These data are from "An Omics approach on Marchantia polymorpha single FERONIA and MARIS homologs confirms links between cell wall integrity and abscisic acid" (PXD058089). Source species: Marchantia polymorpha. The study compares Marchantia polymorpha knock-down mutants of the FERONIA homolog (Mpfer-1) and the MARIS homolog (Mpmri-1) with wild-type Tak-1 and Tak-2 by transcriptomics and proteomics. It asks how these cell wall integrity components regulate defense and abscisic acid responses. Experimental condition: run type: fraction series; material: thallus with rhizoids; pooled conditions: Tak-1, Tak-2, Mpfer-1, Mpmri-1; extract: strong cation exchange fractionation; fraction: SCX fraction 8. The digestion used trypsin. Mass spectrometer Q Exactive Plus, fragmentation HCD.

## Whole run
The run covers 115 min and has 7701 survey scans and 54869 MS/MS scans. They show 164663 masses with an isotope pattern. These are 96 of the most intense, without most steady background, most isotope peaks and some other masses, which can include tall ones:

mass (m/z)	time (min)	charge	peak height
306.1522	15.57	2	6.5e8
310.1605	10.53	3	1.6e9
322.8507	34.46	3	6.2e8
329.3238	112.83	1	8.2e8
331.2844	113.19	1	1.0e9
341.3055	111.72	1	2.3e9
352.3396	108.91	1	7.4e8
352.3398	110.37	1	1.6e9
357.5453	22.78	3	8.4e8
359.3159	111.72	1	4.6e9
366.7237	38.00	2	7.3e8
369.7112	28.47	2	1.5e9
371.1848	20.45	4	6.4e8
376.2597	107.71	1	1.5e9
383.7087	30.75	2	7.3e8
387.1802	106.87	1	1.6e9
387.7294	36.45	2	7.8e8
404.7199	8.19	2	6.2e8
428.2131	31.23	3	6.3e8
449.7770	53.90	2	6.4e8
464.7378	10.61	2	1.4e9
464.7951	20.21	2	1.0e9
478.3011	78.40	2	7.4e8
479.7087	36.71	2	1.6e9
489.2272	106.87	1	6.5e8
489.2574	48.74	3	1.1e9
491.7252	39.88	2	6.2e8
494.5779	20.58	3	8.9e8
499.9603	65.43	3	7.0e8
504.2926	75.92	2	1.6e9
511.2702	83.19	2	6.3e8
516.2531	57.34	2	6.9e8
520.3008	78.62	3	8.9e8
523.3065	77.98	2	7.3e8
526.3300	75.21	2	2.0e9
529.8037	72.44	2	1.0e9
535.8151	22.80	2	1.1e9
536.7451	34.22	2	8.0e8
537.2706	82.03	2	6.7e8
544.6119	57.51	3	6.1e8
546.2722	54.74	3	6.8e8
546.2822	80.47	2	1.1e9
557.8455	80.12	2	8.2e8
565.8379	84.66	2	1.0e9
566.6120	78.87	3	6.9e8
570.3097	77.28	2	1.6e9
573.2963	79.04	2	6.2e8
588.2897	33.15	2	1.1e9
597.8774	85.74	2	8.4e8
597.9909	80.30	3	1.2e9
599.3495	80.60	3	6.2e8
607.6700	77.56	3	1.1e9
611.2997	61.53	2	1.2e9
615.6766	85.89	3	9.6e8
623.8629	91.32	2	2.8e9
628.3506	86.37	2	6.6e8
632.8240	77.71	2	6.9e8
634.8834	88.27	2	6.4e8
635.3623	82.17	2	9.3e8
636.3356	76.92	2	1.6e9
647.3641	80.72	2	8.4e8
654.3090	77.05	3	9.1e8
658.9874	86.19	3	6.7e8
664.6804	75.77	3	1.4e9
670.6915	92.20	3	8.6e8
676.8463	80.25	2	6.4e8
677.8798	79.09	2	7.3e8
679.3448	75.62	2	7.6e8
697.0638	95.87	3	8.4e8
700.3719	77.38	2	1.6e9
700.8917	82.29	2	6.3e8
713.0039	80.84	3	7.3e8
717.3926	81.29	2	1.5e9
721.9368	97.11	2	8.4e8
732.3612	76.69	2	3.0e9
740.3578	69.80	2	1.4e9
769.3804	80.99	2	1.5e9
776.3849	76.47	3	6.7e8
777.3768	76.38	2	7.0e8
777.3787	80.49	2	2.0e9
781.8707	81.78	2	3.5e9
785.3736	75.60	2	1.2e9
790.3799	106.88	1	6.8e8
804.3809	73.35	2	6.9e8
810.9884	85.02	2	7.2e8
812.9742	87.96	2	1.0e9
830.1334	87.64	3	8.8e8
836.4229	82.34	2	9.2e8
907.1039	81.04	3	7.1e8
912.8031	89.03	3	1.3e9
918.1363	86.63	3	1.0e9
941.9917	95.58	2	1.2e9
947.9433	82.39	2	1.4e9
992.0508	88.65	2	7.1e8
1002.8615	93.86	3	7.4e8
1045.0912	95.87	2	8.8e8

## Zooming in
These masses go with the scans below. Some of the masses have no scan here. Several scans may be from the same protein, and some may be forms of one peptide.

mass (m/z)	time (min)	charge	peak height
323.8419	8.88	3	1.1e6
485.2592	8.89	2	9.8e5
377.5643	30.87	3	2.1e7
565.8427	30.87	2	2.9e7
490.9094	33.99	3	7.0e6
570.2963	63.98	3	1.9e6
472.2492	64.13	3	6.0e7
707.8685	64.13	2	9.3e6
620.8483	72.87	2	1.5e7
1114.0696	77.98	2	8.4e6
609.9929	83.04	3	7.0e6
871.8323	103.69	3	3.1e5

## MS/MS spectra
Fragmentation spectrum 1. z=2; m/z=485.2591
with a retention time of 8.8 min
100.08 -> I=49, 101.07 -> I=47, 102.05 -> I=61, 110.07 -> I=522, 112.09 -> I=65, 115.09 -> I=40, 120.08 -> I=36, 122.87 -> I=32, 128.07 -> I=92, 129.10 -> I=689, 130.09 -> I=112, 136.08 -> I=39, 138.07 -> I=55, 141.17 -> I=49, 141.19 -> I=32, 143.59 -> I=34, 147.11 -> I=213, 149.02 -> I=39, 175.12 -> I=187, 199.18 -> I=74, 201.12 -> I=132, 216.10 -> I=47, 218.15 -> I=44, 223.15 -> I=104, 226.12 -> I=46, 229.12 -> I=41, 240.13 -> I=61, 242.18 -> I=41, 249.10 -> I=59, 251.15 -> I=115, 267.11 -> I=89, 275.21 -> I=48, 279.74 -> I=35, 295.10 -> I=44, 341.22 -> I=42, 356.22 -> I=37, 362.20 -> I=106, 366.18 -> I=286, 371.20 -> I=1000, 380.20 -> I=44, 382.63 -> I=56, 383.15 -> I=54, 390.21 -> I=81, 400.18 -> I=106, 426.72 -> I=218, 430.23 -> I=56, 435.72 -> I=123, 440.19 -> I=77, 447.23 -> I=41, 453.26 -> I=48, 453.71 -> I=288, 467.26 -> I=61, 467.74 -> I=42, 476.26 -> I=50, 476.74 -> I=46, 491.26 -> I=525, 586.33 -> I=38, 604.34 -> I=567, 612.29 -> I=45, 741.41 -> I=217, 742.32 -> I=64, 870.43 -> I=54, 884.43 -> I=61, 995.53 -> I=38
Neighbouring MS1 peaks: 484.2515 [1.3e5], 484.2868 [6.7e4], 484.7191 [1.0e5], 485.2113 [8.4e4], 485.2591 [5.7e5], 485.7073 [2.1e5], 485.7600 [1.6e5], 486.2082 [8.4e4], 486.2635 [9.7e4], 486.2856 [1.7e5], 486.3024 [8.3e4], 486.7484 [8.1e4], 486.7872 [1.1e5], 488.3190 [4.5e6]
Interpretation: VEHLTQSR
Conf.: secure, 99%
Other contenders: none
Protein: DUF3326 domain-containing protein (AXG93_1860s1060, A0A176VFC9)
Identified fragments: 101.07 is imm Q, 102.05 is imm E, 110.07 is imm H, 112.09 is imm R-NH3, 175.12 is y1+, 201.12 is a2+, 216.10 is int QS, 223.15 is int HL-CO, 229.12 is b2+, 240.13 is b4++, 249.10 is int EH-H2O, 251.15 is int HL, 267.11 is int EH, 362.20 is y6-H2O++, 366.18 is b3+, 371.20 is y6++, 390.21 is y3+, 426.72 is y7-H2O++, 430.23 is int LTQS, 435.72 is y7++, 476.26 is p-H2O++, 476.74 is p-NH3++, 491.26 is y4+, 586.33 is y5-H2O+, 604.34 is y5+, 870.43 is y7+

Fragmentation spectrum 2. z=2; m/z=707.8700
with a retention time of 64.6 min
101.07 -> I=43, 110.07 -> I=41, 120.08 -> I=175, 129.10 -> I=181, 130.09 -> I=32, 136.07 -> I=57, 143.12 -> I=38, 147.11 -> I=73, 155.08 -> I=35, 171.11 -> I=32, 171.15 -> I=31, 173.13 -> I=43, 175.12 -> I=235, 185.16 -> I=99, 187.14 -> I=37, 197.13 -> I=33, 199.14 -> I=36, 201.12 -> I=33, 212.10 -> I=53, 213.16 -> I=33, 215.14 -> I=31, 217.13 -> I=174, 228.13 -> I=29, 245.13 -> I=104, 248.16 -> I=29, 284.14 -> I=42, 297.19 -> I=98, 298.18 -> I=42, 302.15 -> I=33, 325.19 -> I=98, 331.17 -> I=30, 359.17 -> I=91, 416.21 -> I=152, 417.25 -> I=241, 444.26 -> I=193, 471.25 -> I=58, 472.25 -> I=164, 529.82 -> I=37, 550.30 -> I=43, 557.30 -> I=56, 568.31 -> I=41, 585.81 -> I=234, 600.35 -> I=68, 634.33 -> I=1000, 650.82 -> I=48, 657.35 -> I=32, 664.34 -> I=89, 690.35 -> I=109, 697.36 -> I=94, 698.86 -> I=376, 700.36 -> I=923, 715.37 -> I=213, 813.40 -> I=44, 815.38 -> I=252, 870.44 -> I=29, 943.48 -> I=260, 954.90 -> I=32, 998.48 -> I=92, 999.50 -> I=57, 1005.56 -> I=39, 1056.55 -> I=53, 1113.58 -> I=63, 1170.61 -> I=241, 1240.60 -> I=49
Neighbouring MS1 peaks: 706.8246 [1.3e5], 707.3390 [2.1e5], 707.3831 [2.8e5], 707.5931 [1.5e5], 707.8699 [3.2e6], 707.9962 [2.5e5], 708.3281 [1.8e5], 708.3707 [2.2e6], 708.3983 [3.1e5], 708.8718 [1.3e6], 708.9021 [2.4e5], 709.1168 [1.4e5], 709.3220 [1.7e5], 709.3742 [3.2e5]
Interpretation: FPGGIKDPADLER
Conf.: secure, 99%
Other contenders: none
Protein: ribose-5-phosphate isomerase (AXG93_4332s1150, A0A176W2D7)
Identified fragments: 120.08 is imm F, 143.12 is int GI-CO, 155.08 is int PG, 171.11 is int GI, 175.12 is y1+, 212.10 is int PGG, 217.13 is a2+, 228.13 is int GGI, 245.13 is b2+, 284.14 is b3-H2O+, 302.15 is b3+, 325.19 is int PGGI, 331.17 is a4+, 359.17 is b4+, 417.25 is y3+, 444.26 is a5+, 472.25 is b5+, 557.30 is y10++, 568.31 is int PGGIKD, 585.81 is y11++, 600.35 is b6+, 634.33 is y12++, 697.36 is b7-H2O+, 698.86 is p-H2O++, 700.36 is y6+, 715.37 is b7+, 815.38 is y7+, 943.48 is y8+, 998.48 is b10+, 1113.58 is y10+, 1170.61 is y11+, 1240.60 is b12+

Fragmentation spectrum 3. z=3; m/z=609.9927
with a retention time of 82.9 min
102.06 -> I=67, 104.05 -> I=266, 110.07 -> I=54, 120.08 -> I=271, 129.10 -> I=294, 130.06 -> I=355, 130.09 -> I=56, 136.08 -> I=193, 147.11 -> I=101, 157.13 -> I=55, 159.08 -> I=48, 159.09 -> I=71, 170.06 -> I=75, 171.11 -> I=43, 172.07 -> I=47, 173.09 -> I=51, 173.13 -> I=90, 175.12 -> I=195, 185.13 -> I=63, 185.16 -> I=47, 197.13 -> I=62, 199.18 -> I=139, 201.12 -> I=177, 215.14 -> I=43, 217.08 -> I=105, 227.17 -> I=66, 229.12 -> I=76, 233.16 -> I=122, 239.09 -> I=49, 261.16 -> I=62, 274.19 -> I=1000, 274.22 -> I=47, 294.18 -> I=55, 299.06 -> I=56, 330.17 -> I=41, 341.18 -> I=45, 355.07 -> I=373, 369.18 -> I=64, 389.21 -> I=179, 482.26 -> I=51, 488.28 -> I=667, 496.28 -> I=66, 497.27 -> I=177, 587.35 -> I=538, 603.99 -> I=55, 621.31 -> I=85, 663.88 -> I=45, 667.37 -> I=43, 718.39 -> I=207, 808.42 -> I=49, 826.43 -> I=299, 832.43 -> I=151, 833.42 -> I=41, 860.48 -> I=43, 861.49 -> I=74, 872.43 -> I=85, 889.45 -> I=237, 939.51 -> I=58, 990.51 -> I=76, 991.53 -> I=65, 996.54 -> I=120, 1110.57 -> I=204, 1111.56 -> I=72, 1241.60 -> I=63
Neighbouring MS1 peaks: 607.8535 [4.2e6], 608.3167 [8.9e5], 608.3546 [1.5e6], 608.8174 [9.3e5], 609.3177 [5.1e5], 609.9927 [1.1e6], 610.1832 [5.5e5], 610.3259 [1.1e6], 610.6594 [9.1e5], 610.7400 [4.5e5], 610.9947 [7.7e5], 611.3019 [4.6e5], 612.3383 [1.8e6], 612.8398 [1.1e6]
Interpretation: KDGPVITDLGNMVVDVR
Conf.: secure, 99%
Other contenders: none
Protein: ribose-5-phosphate isomerase (AXG93_4332s1150, A0A176W2D7)
Identified fragments: 104.05 is imm M, 171.11 is int LG, 172.07 is int GN, 175.12 is y1+, 197.13 is int PV, 201.12 is int DL-CO, 215.14 is int IT, 217.08 is int TD, 229.12 is int DL, 274.19 is y2+, 294.18 is y5++, 330.17 is int ITD, 369.18 is int DGPV, 389.21 is y3+, 488.28 is y4+, 497.27 is b5+, 587.35 is y5+, 603.99 is p-H2O+++, 621.31 is b12++, 718.39 is y6+, 808.42 is b8-H2O+, 826.43 is b8+, 832.43 is y7+, 872.43 is y8-NH3+, 889.45 is y8+, 939.51 is b9+, 996.54 is b10+, 1110.57 is b11+

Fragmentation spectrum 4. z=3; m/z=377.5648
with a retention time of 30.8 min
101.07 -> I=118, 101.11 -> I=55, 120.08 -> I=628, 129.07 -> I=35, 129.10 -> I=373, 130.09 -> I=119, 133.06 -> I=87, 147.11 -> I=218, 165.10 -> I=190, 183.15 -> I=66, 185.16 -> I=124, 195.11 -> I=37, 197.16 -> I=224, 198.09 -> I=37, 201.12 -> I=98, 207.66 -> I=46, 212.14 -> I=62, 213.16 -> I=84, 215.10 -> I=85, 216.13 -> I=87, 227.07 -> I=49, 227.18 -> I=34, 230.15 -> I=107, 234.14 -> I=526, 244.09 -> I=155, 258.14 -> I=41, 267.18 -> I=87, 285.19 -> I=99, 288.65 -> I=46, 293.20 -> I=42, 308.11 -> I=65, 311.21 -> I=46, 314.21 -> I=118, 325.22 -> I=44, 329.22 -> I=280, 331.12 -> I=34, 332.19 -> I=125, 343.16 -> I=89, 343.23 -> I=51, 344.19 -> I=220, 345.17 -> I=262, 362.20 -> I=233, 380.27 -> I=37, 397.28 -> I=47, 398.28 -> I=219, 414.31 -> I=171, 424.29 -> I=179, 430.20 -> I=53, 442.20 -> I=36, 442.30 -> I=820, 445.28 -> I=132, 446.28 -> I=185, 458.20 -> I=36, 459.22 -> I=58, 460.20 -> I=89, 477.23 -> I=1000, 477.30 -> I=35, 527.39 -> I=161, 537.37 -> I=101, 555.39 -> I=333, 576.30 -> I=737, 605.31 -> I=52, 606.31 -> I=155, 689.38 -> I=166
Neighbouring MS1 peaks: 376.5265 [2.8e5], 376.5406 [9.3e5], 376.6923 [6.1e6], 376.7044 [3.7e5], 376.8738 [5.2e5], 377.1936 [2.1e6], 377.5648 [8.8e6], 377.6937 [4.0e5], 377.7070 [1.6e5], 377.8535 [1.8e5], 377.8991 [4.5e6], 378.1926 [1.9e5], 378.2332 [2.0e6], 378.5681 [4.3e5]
Interpretation: KTVILVDQSK
Conf.: secure, 99%
Other contenders: none
Protein: ribose-5-phosphate isomerase (AXG93_4332s1150, A0A176W2D7)
Identified fragments: 101.07 is imm Q, 101.11 is a1+, 129.10 is y1-H2O+, 130.09 is y1-NH3+, 147.11 is y1+, 185.16 is int VI-CO, 201.12 is int TV, 212.14 is b2-H2O+, 213.16 is int VI, 215.10 is int VD, 216.13 is y2-H2O+, 227.18 is int IL, 230.15 is b2+, 234.14 is y2+, 244.09 is int DQ, 288.65 is y5++, 311.21 is b3-H2O+, 314.21 is int TVI, 329.22 is b3+, 331.12 is int DQS, 343.16 is int VDQ, 344.19 is y3-H2O+, 345.17 is y3-NH3+, 362.20 is y3+, 414.31 is a4+, 424.29 is b4-H2O+, 430.20 is int VDQS, 442.30 is b4+, 459.22 is y4-H2O+, 460.20 is y4-NH3+, 477.23 is y4+, 527.39 is a5+, 537.37 is b5-H2O+, 555.39 is b5+, 576.30 is y5+, 689.38 is y6+

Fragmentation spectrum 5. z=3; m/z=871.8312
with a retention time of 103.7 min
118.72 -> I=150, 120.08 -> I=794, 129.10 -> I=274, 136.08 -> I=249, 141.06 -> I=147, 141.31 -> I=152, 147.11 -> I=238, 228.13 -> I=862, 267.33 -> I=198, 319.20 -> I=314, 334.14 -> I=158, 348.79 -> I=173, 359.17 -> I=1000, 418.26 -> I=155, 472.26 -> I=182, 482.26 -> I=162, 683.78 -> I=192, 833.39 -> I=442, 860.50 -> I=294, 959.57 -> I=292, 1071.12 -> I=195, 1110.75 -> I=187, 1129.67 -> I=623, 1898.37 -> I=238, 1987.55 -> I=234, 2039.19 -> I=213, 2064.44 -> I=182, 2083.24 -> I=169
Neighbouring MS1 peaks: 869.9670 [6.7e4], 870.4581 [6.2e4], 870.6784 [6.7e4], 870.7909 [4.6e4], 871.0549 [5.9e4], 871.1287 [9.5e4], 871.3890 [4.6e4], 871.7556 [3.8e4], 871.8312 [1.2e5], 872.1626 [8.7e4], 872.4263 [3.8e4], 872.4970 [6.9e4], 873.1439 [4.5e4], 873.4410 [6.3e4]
Interpretation: INMIPGVVENGLFVGIVETVLVATK at M+1
Conf.: probable, 90%
Other contenders: none
Protein: ribose-5-phosphate isomerase (AXG93_4332s1150, A0A176W2D7)
Identified fragments: 120.08 is imm F, 129.10 is y1-H2O+, 147.11 is y1+, 228.13 is b2+, 319.20 is y3+, 359.17 is b3+, 418.26 is y4+, 472.26 is b4+, 482.26 is int PGVVE, 860.50 is y8+, 959.57 is y9+, 1129.67 is y11+

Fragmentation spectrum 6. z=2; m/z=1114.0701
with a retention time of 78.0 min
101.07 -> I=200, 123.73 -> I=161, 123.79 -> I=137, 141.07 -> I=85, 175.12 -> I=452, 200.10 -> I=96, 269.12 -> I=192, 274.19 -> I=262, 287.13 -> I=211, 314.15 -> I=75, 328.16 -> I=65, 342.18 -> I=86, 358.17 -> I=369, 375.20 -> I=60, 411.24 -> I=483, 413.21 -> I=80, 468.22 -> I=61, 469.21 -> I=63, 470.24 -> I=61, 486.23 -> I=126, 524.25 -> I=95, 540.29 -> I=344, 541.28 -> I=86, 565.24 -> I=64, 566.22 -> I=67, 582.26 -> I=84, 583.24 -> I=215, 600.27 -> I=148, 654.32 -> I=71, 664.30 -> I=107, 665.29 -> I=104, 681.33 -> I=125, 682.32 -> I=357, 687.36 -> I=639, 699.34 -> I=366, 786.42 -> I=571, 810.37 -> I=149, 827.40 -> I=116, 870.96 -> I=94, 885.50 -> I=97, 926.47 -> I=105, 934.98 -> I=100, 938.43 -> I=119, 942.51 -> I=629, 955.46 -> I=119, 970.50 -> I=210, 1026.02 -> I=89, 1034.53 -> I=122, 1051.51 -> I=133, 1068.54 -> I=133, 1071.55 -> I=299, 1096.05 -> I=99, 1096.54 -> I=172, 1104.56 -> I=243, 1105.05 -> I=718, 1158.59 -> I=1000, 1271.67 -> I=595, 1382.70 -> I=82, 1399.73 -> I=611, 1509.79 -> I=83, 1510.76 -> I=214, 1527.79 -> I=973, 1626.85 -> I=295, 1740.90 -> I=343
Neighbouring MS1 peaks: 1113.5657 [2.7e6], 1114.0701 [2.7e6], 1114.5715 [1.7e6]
Interpretation: no reliable match

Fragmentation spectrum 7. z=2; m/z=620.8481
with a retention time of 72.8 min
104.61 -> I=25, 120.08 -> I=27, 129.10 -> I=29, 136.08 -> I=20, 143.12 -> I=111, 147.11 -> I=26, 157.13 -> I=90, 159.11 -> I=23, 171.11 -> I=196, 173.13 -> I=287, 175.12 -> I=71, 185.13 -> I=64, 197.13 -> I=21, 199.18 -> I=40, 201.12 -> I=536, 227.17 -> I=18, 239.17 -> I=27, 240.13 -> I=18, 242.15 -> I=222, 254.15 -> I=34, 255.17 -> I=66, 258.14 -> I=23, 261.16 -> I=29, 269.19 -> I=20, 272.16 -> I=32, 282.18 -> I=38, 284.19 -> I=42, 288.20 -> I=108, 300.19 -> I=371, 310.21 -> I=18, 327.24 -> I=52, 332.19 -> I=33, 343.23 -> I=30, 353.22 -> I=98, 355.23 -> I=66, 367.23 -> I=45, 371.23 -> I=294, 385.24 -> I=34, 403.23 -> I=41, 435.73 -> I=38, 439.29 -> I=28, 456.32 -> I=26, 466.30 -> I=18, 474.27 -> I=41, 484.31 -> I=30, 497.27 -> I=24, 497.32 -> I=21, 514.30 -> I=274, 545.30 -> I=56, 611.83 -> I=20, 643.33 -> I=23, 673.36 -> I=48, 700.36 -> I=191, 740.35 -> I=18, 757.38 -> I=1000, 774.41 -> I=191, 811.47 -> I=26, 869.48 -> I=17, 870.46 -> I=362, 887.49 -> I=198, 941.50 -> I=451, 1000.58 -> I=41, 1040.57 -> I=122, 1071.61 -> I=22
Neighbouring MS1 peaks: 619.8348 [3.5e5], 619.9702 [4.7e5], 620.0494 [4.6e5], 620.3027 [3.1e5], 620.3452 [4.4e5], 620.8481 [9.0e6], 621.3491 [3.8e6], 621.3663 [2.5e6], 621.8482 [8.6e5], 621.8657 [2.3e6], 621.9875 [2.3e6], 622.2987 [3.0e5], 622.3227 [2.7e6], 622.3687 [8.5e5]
Interpretation: SLVALGGEPEIR
Conf.: secure, 99%
Other contenders: none
Protein: ribose-5-phosphate isomerase (AXG93_4332s1150, A0A176W2D7)
Identified fragments: 157.13 is int AL-CO, 173.13 is a2+, 175.12 is y1+, 185.13 is int AL, 201.12 is b2+, 282.18 is b3-H2O+, 284.19 is int LVA, 288.20 is y2+, 300.19 is b3+, 343.23 is a4+, 353.22 is b4-H2O+, 371.23 is b4+, 435.73 is y8++, 456.32 is a5+, 466.30 is b5-H2O+, 484.31 is b5+, 497.27 is y4-NH3+, 514.30 is y4+, 643.33 is y5+, 700.36 is y6+, 740.35 is y7-NH3+, 757.38 is y7+, 870.46 is y8+, 941.50 is y9+, 1040.57 is y10+
Further peaks fit a co-eluting peptide: GLAILTQAAAAGGK/2 at m/z 621.37, with 147.11 is y1+, 171.11 is b2+, 242.15 is b3+, 261.16 is y3+, 332.19 is y4+, 355.23 is b4+, 403.23 is y5+, 474.27 is y6+, 545.30 is y7+, 673.36 is y8+, 774.41 is y9+, 887.49 is y10+, 1000.58 is y11+, 1071.61 is y12+

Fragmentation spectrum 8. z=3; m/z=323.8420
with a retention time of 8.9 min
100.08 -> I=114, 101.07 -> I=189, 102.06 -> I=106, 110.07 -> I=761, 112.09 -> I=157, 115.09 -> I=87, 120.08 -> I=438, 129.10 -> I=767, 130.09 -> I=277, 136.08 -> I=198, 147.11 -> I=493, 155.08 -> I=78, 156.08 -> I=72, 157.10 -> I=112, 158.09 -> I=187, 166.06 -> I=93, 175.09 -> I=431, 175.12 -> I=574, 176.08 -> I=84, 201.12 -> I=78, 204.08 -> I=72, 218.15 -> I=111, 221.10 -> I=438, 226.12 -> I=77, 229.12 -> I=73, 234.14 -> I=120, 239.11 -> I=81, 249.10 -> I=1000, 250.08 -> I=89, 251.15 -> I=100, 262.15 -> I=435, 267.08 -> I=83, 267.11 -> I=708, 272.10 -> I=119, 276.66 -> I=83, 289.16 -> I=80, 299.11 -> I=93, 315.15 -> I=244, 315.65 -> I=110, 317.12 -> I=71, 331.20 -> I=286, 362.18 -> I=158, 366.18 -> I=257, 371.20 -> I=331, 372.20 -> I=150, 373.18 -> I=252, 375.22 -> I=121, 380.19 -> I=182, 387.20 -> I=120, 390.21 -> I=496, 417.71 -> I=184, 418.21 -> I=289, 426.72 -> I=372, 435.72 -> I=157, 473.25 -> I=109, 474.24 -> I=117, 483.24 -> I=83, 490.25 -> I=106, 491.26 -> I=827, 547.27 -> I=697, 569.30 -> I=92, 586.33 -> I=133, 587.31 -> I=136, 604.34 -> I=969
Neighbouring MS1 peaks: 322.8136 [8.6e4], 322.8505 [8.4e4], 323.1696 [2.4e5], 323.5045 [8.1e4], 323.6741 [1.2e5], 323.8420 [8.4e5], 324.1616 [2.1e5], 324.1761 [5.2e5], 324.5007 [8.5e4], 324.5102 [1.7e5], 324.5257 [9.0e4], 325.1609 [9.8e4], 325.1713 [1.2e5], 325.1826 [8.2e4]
Same neutral mass as scan 1, at another charge and at about the same time. The peaks in common include scan 1's b2+, b3+, y1+, y3+, y4+, y5+, y6++ and y7++.
Interpretation: VEHLTQSR
Conf.: secure, 99%
Other contenders: none
Protein: DUF3326 domain-containing protein (AXG93_1860s1060, A0A176VFC9)
Identified fragments: 101.07 is imm Q, 102.06 is imm E, 110.07 is imm H, 112.09 is imm R-NH3, 158.09 is y1-NH3+, 175.12 is y1+, 201.12 is a2+, 229.12 is b2+, 262.15 is y2+, 362.18 is int EHL-H2O, 366.18 is b3+, 371.20 is y6++, 372.20 is y3-H2O+, 373.18 is y3-NH3+, 380.19 is int EHL, 390.21 is y3+, 426.72 is y7-H2O++, 435.72 is y7++, 491.26 is y4+, 586.33 is y5-H2O+, 587.31 is y5-NH3+, 604.34 is y5+

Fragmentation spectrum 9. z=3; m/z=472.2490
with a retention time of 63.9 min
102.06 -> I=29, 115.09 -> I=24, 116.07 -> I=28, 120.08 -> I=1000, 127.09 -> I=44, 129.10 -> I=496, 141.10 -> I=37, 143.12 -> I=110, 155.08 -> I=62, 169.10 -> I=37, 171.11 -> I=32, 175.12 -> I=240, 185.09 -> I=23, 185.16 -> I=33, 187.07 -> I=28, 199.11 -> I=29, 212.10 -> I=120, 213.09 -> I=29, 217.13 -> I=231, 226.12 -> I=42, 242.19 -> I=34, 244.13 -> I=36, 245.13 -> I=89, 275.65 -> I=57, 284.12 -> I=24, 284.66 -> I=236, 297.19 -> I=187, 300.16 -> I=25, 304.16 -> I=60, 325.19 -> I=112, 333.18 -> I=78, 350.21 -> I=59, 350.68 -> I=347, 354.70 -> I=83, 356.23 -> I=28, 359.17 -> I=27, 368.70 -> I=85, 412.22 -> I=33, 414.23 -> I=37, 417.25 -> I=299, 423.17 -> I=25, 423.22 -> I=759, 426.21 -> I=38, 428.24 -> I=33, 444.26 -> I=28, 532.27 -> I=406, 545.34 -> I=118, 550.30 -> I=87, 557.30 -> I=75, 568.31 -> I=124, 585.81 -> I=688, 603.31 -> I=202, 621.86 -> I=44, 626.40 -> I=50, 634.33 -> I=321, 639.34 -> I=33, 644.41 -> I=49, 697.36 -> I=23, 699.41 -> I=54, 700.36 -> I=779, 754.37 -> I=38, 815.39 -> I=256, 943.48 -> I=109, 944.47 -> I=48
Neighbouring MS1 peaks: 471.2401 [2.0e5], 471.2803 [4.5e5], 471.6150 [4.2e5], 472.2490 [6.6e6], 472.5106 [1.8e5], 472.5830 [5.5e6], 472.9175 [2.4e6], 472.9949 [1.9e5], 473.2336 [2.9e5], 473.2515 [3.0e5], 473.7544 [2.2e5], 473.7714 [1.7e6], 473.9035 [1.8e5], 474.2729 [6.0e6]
The same neutral mass as scan 2, in a different charge state. The peaks in common include scan 2's y1+, y3+, y6+, y7+, y8+, y10++, y11++ and y12++.
Interpretation: FPGGIKDPADLER
Conf.: secure, 99%
Other contenders: none
Protein: ribose-5-phosphate isomerase (AXG93_4332s1150, A0A176W2D7)
Identified fragments: 102.06 is imm E, 120.08 is imm F, 127.09 is int PG-CO, 141.10 is int PA-CO, 143.12 is int GI-CO, 155.08 is int PG, 169.10 is int PA, 171.11 is int GI, 175.12 is y1+, 185.09 is int DP-CO, 187.07 is int AD, 212.10 is int PGG, 213.09 is int DP, 217.13 is a2+, 242.19 is int IK, 244.13 is int KD, 245.13 is b2+, 284.12 is int DPA, 300.16 is int ADL, 304.16 is y2+, 325.19 is int PGGI, 350.68 is y6++, 356.23 is int GGIK, 359.17 is b4+, 412.22 is int KDPA, 414.23 is int GIKD, 417.25 is y3+, 423.22 is y12+++, 532.27 is y4+, 557.30 is y10++, 568.31 is int PGGIKD, 585.81 is y11++, 603.31 is y5+, 634.33 is y12++, 697.36 is b7-H2O+, 700.36 is y6+, 815.39 is y7+, 943.48 is y8+

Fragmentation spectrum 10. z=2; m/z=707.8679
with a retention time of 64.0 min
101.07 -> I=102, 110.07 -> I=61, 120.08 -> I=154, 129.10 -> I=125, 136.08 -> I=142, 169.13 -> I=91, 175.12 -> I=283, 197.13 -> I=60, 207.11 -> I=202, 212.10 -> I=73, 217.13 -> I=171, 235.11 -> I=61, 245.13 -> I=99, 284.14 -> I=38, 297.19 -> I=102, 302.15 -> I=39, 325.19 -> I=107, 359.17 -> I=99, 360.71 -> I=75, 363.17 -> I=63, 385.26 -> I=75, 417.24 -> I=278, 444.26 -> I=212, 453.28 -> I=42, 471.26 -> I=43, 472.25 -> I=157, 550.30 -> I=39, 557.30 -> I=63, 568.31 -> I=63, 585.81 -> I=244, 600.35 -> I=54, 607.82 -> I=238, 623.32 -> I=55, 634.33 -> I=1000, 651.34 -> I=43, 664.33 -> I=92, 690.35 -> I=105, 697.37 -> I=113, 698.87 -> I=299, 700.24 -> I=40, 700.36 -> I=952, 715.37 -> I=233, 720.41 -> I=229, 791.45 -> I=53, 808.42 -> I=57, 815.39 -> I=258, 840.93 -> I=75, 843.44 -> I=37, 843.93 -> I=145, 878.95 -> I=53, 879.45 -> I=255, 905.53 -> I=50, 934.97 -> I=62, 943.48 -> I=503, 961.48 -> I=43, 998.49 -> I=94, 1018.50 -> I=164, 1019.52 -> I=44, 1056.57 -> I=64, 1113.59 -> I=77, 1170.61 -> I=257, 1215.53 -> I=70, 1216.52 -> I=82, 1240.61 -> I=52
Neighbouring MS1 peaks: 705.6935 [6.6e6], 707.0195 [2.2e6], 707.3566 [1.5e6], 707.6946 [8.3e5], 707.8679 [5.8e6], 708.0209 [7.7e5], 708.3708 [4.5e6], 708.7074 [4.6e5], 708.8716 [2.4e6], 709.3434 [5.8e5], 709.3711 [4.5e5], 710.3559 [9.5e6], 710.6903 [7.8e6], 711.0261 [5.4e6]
The same neutral mass as scan 9, in a different charge state and at about the same time. Shared peaks include scan 9's y1+, y3+, y6+, y7+, y8+, y10++, y11++ and y12++.
Interpretation: FPGGIKDPADLER
Conf.: secure, 99%
Other contenders: none
Protein: ribose-5-phosphate isomerase (AXG93_4332s1150, A0A176W2D7)
Identified fragments: 120.08 is imm F, 175.12 is y1+, 212.10 is int PGG, 217.13 is a2+, 245.13 is b2+, 284.14 is b3-H2O+, 302.15 is b3+, 325.19 is int PGGI, 359.17 is b4+, 417.24 is y3+, 444.26 is a5+, 453.28 is int PGGIK, 472.25 is b5+, 557.30 is y10++, 568.31 is int PGGIKD, 585.81 is y11++, 600.35 is b6+, 634.33 is y12++, 697.37 is b7-H2O+, 698.87 is p-H2O++, 700.36 is y6+, 715.37 is b7+, 815.39 is y7+, 943.48 is y8+, 998.49 is b10+, 1056.57 is y9+, 1113.59 is y10+, 1170.61 is y11+, 1240.61 is b12+

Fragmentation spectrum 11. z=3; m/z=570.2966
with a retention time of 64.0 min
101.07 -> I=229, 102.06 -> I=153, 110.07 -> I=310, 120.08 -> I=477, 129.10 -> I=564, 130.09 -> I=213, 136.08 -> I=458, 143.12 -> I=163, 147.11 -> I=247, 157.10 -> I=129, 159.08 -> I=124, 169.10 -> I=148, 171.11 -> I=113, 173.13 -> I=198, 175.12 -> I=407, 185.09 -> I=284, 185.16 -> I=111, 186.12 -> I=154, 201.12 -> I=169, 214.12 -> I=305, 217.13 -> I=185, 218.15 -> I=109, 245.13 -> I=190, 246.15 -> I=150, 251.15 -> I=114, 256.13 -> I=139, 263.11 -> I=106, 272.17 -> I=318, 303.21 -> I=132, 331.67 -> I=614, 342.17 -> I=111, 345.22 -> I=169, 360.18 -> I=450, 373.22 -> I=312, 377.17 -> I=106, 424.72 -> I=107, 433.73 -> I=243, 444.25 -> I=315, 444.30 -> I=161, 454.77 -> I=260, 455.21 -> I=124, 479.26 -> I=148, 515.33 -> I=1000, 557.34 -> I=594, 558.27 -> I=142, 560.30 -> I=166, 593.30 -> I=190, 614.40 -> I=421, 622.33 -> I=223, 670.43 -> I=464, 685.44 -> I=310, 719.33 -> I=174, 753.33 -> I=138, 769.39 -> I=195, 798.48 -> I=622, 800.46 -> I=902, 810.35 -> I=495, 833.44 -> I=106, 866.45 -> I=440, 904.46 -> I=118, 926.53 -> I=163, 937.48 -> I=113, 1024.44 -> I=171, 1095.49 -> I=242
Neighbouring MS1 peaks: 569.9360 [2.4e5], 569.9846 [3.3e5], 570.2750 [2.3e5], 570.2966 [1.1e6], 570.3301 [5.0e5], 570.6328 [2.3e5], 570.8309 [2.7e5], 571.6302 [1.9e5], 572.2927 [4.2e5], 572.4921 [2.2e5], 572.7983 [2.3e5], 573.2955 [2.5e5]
Interpretation: HLVENC[Carbamidomethyl]GVDAVAVVAR
Conf.: secure, 99%
Other contenders: none
Protein: DUF3326 domain-containing protein (AXG93_1860s1060, A0A176VFC9)
Identified fragments: 102.06 is imm E, 110.07 is imm H, 175.12 is y1+, 246.15 is y2+, 251.15 is b2+, 345.22 is y3+, 377.17 is b6++, 444.30 is y4+, 455.21 is b8++, 479.26 is b4+, 515.33 is y5+, 593.30 is b5+, 614.40 is y6+, 685.44 is y7+, 753.33 is b6+, 800.46 is y8+, 810.35 is b7+, 1024.44 is b9+, 1095.49 is b10+

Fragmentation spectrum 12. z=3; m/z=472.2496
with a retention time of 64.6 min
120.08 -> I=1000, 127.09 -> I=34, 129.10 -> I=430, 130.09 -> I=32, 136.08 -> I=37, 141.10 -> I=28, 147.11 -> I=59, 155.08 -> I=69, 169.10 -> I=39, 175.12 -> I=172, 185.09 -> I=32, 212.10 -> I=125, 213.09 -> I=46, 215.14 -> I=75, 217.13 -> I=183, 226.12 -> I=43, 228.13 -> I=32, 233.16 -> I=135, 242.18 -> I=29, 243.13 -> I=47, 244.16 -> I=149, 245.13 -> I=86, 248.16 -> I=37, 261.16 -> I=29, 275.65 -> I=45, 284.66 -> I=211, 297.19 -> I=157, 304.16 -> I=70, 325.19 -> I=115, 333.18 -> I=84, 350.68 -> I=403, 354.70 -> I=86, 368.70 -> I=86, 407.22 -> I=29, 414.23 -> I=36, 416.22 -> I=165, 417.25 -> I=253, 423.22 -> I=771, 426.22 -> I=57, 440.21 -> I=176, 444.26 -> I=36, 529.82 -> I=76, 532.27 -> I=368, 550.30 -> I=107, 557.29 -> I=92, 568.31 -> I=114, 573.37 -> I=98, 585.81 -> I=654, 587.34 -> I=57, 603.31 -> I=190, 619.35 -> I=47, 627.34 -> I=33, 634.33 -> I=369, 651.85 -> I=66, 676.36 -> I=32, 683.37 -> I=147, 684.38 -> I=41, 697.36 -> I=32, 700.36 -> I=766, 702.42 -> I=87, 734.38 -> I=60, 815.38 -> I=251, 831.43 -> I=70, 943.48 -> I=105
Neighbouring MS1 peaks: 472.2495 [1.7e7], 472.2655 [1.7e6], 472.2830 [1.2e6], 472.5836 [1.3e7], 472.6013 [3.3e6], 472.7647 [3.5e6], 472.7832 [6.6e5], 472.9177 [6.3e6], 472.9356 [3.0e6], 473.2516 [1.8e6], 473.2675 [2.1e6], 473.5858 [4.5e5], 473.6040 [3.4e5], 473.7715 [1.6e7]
The same neutral mass as scan 2, at another charge and at about the same time. Recurring here: that scan's y1+, y3+, y6+, y7+, y8+, y10++, y11++ and y12++.
Interpretation: FPGGIKDPADLER
Conf.: secure, 99%
Other contenders: none
Protein: ribose-5-phosphate isomerase (AXG93_4332s1150, A0A176W2D7)
Identified fragments: 120.08 is imm F, 127.09 is int PG-CO, 141.10 is int PA-CO, 155.08 is int PG, 169.10 is int PA, 175.12 is y1+, 185.09 is int DP-CO, 212.10 is int PGG, 213.09 is int DP, 215.14 is int LE-CO, 217.13 is a2+, 228.13 is int GGI, 242.18 is int IK, 243.13 is int LE, 245.13 is b2+, 304.16 is y2+, 325.19 is int PGGI, 350.68 is y6++, 414.23 is int GIKD, 417.25 is y3+, 423.22 is y12+++, 532.27 is y4+, 557.29 is y10++, 568.31 is int PGGIKD, 585.81 is y11++, 603.31 is y5+, 634.33 is y12++, 697.36 is b7-H2O+, 700.36 is y6+, 815.38 is y7+, 943.48 is y8+

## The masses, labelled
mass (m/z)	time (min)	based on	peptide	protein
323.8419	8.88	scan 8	VEHLTQSR	DUF3326 domain-containing protein (A0A176VFC9)
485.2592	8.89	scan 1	VEHLTQSR	DUF3326 domain-containing protein (A0A176VFC9)
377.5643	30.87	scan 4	KTVILVDQSK	ribose-5-phosphate isomerase (A0A176W2D7)
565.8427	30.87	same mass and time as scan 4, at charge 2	KTVILVDQSK	ribose-5-phosphate isomerase (A0A176W2D7)
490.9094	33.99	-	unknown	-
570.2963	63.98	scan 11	HLVENC[Carbamidomethyl]GVDAVAVVAR	DUF3326 domain-containing protein (A0A176VFC9)
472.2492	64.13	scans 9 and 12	FPGGIKDPADLER	ribose-5-phosphate isomerase (A0A176W2D7)
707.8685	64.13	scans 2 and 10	FPGGIKDPADLER	ribose-5-phosphate isomerase (A0A176W2D7)
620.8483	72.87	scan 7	SLVALGGEPEIR	ribose-5-phosphate isomerase (A0A176W2D7)
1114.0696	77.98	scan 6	unknown	-
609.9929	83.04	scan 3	KDGPVITDLGNMVVDVR	ribose-5-phosphate isomerase (A0A176W2D7)
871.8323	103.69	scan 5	INMIPGVVENGLFVGIVETVLVATK at M+1	ribose-5-phosphate isomerase (A0A176W2D7)

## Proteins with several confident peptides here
- Scans 1, 8 and 11: 2 peptides of DUF3326 domain-containing protein (AXG93_1860s1060, A0A176VFC9). These scans cover residues 241-256 and 342-349 of its 469 residues.
- Scans 2, 3, 4, 5, 7, 9, 10 and 12: 5 peptides of ribose-5-phosphate isomerase (AXG93_4332s1150, A0A176W2D7). These scans cover residues 214-223, 249-260, 265-294 and 296-320 of its 352 residues.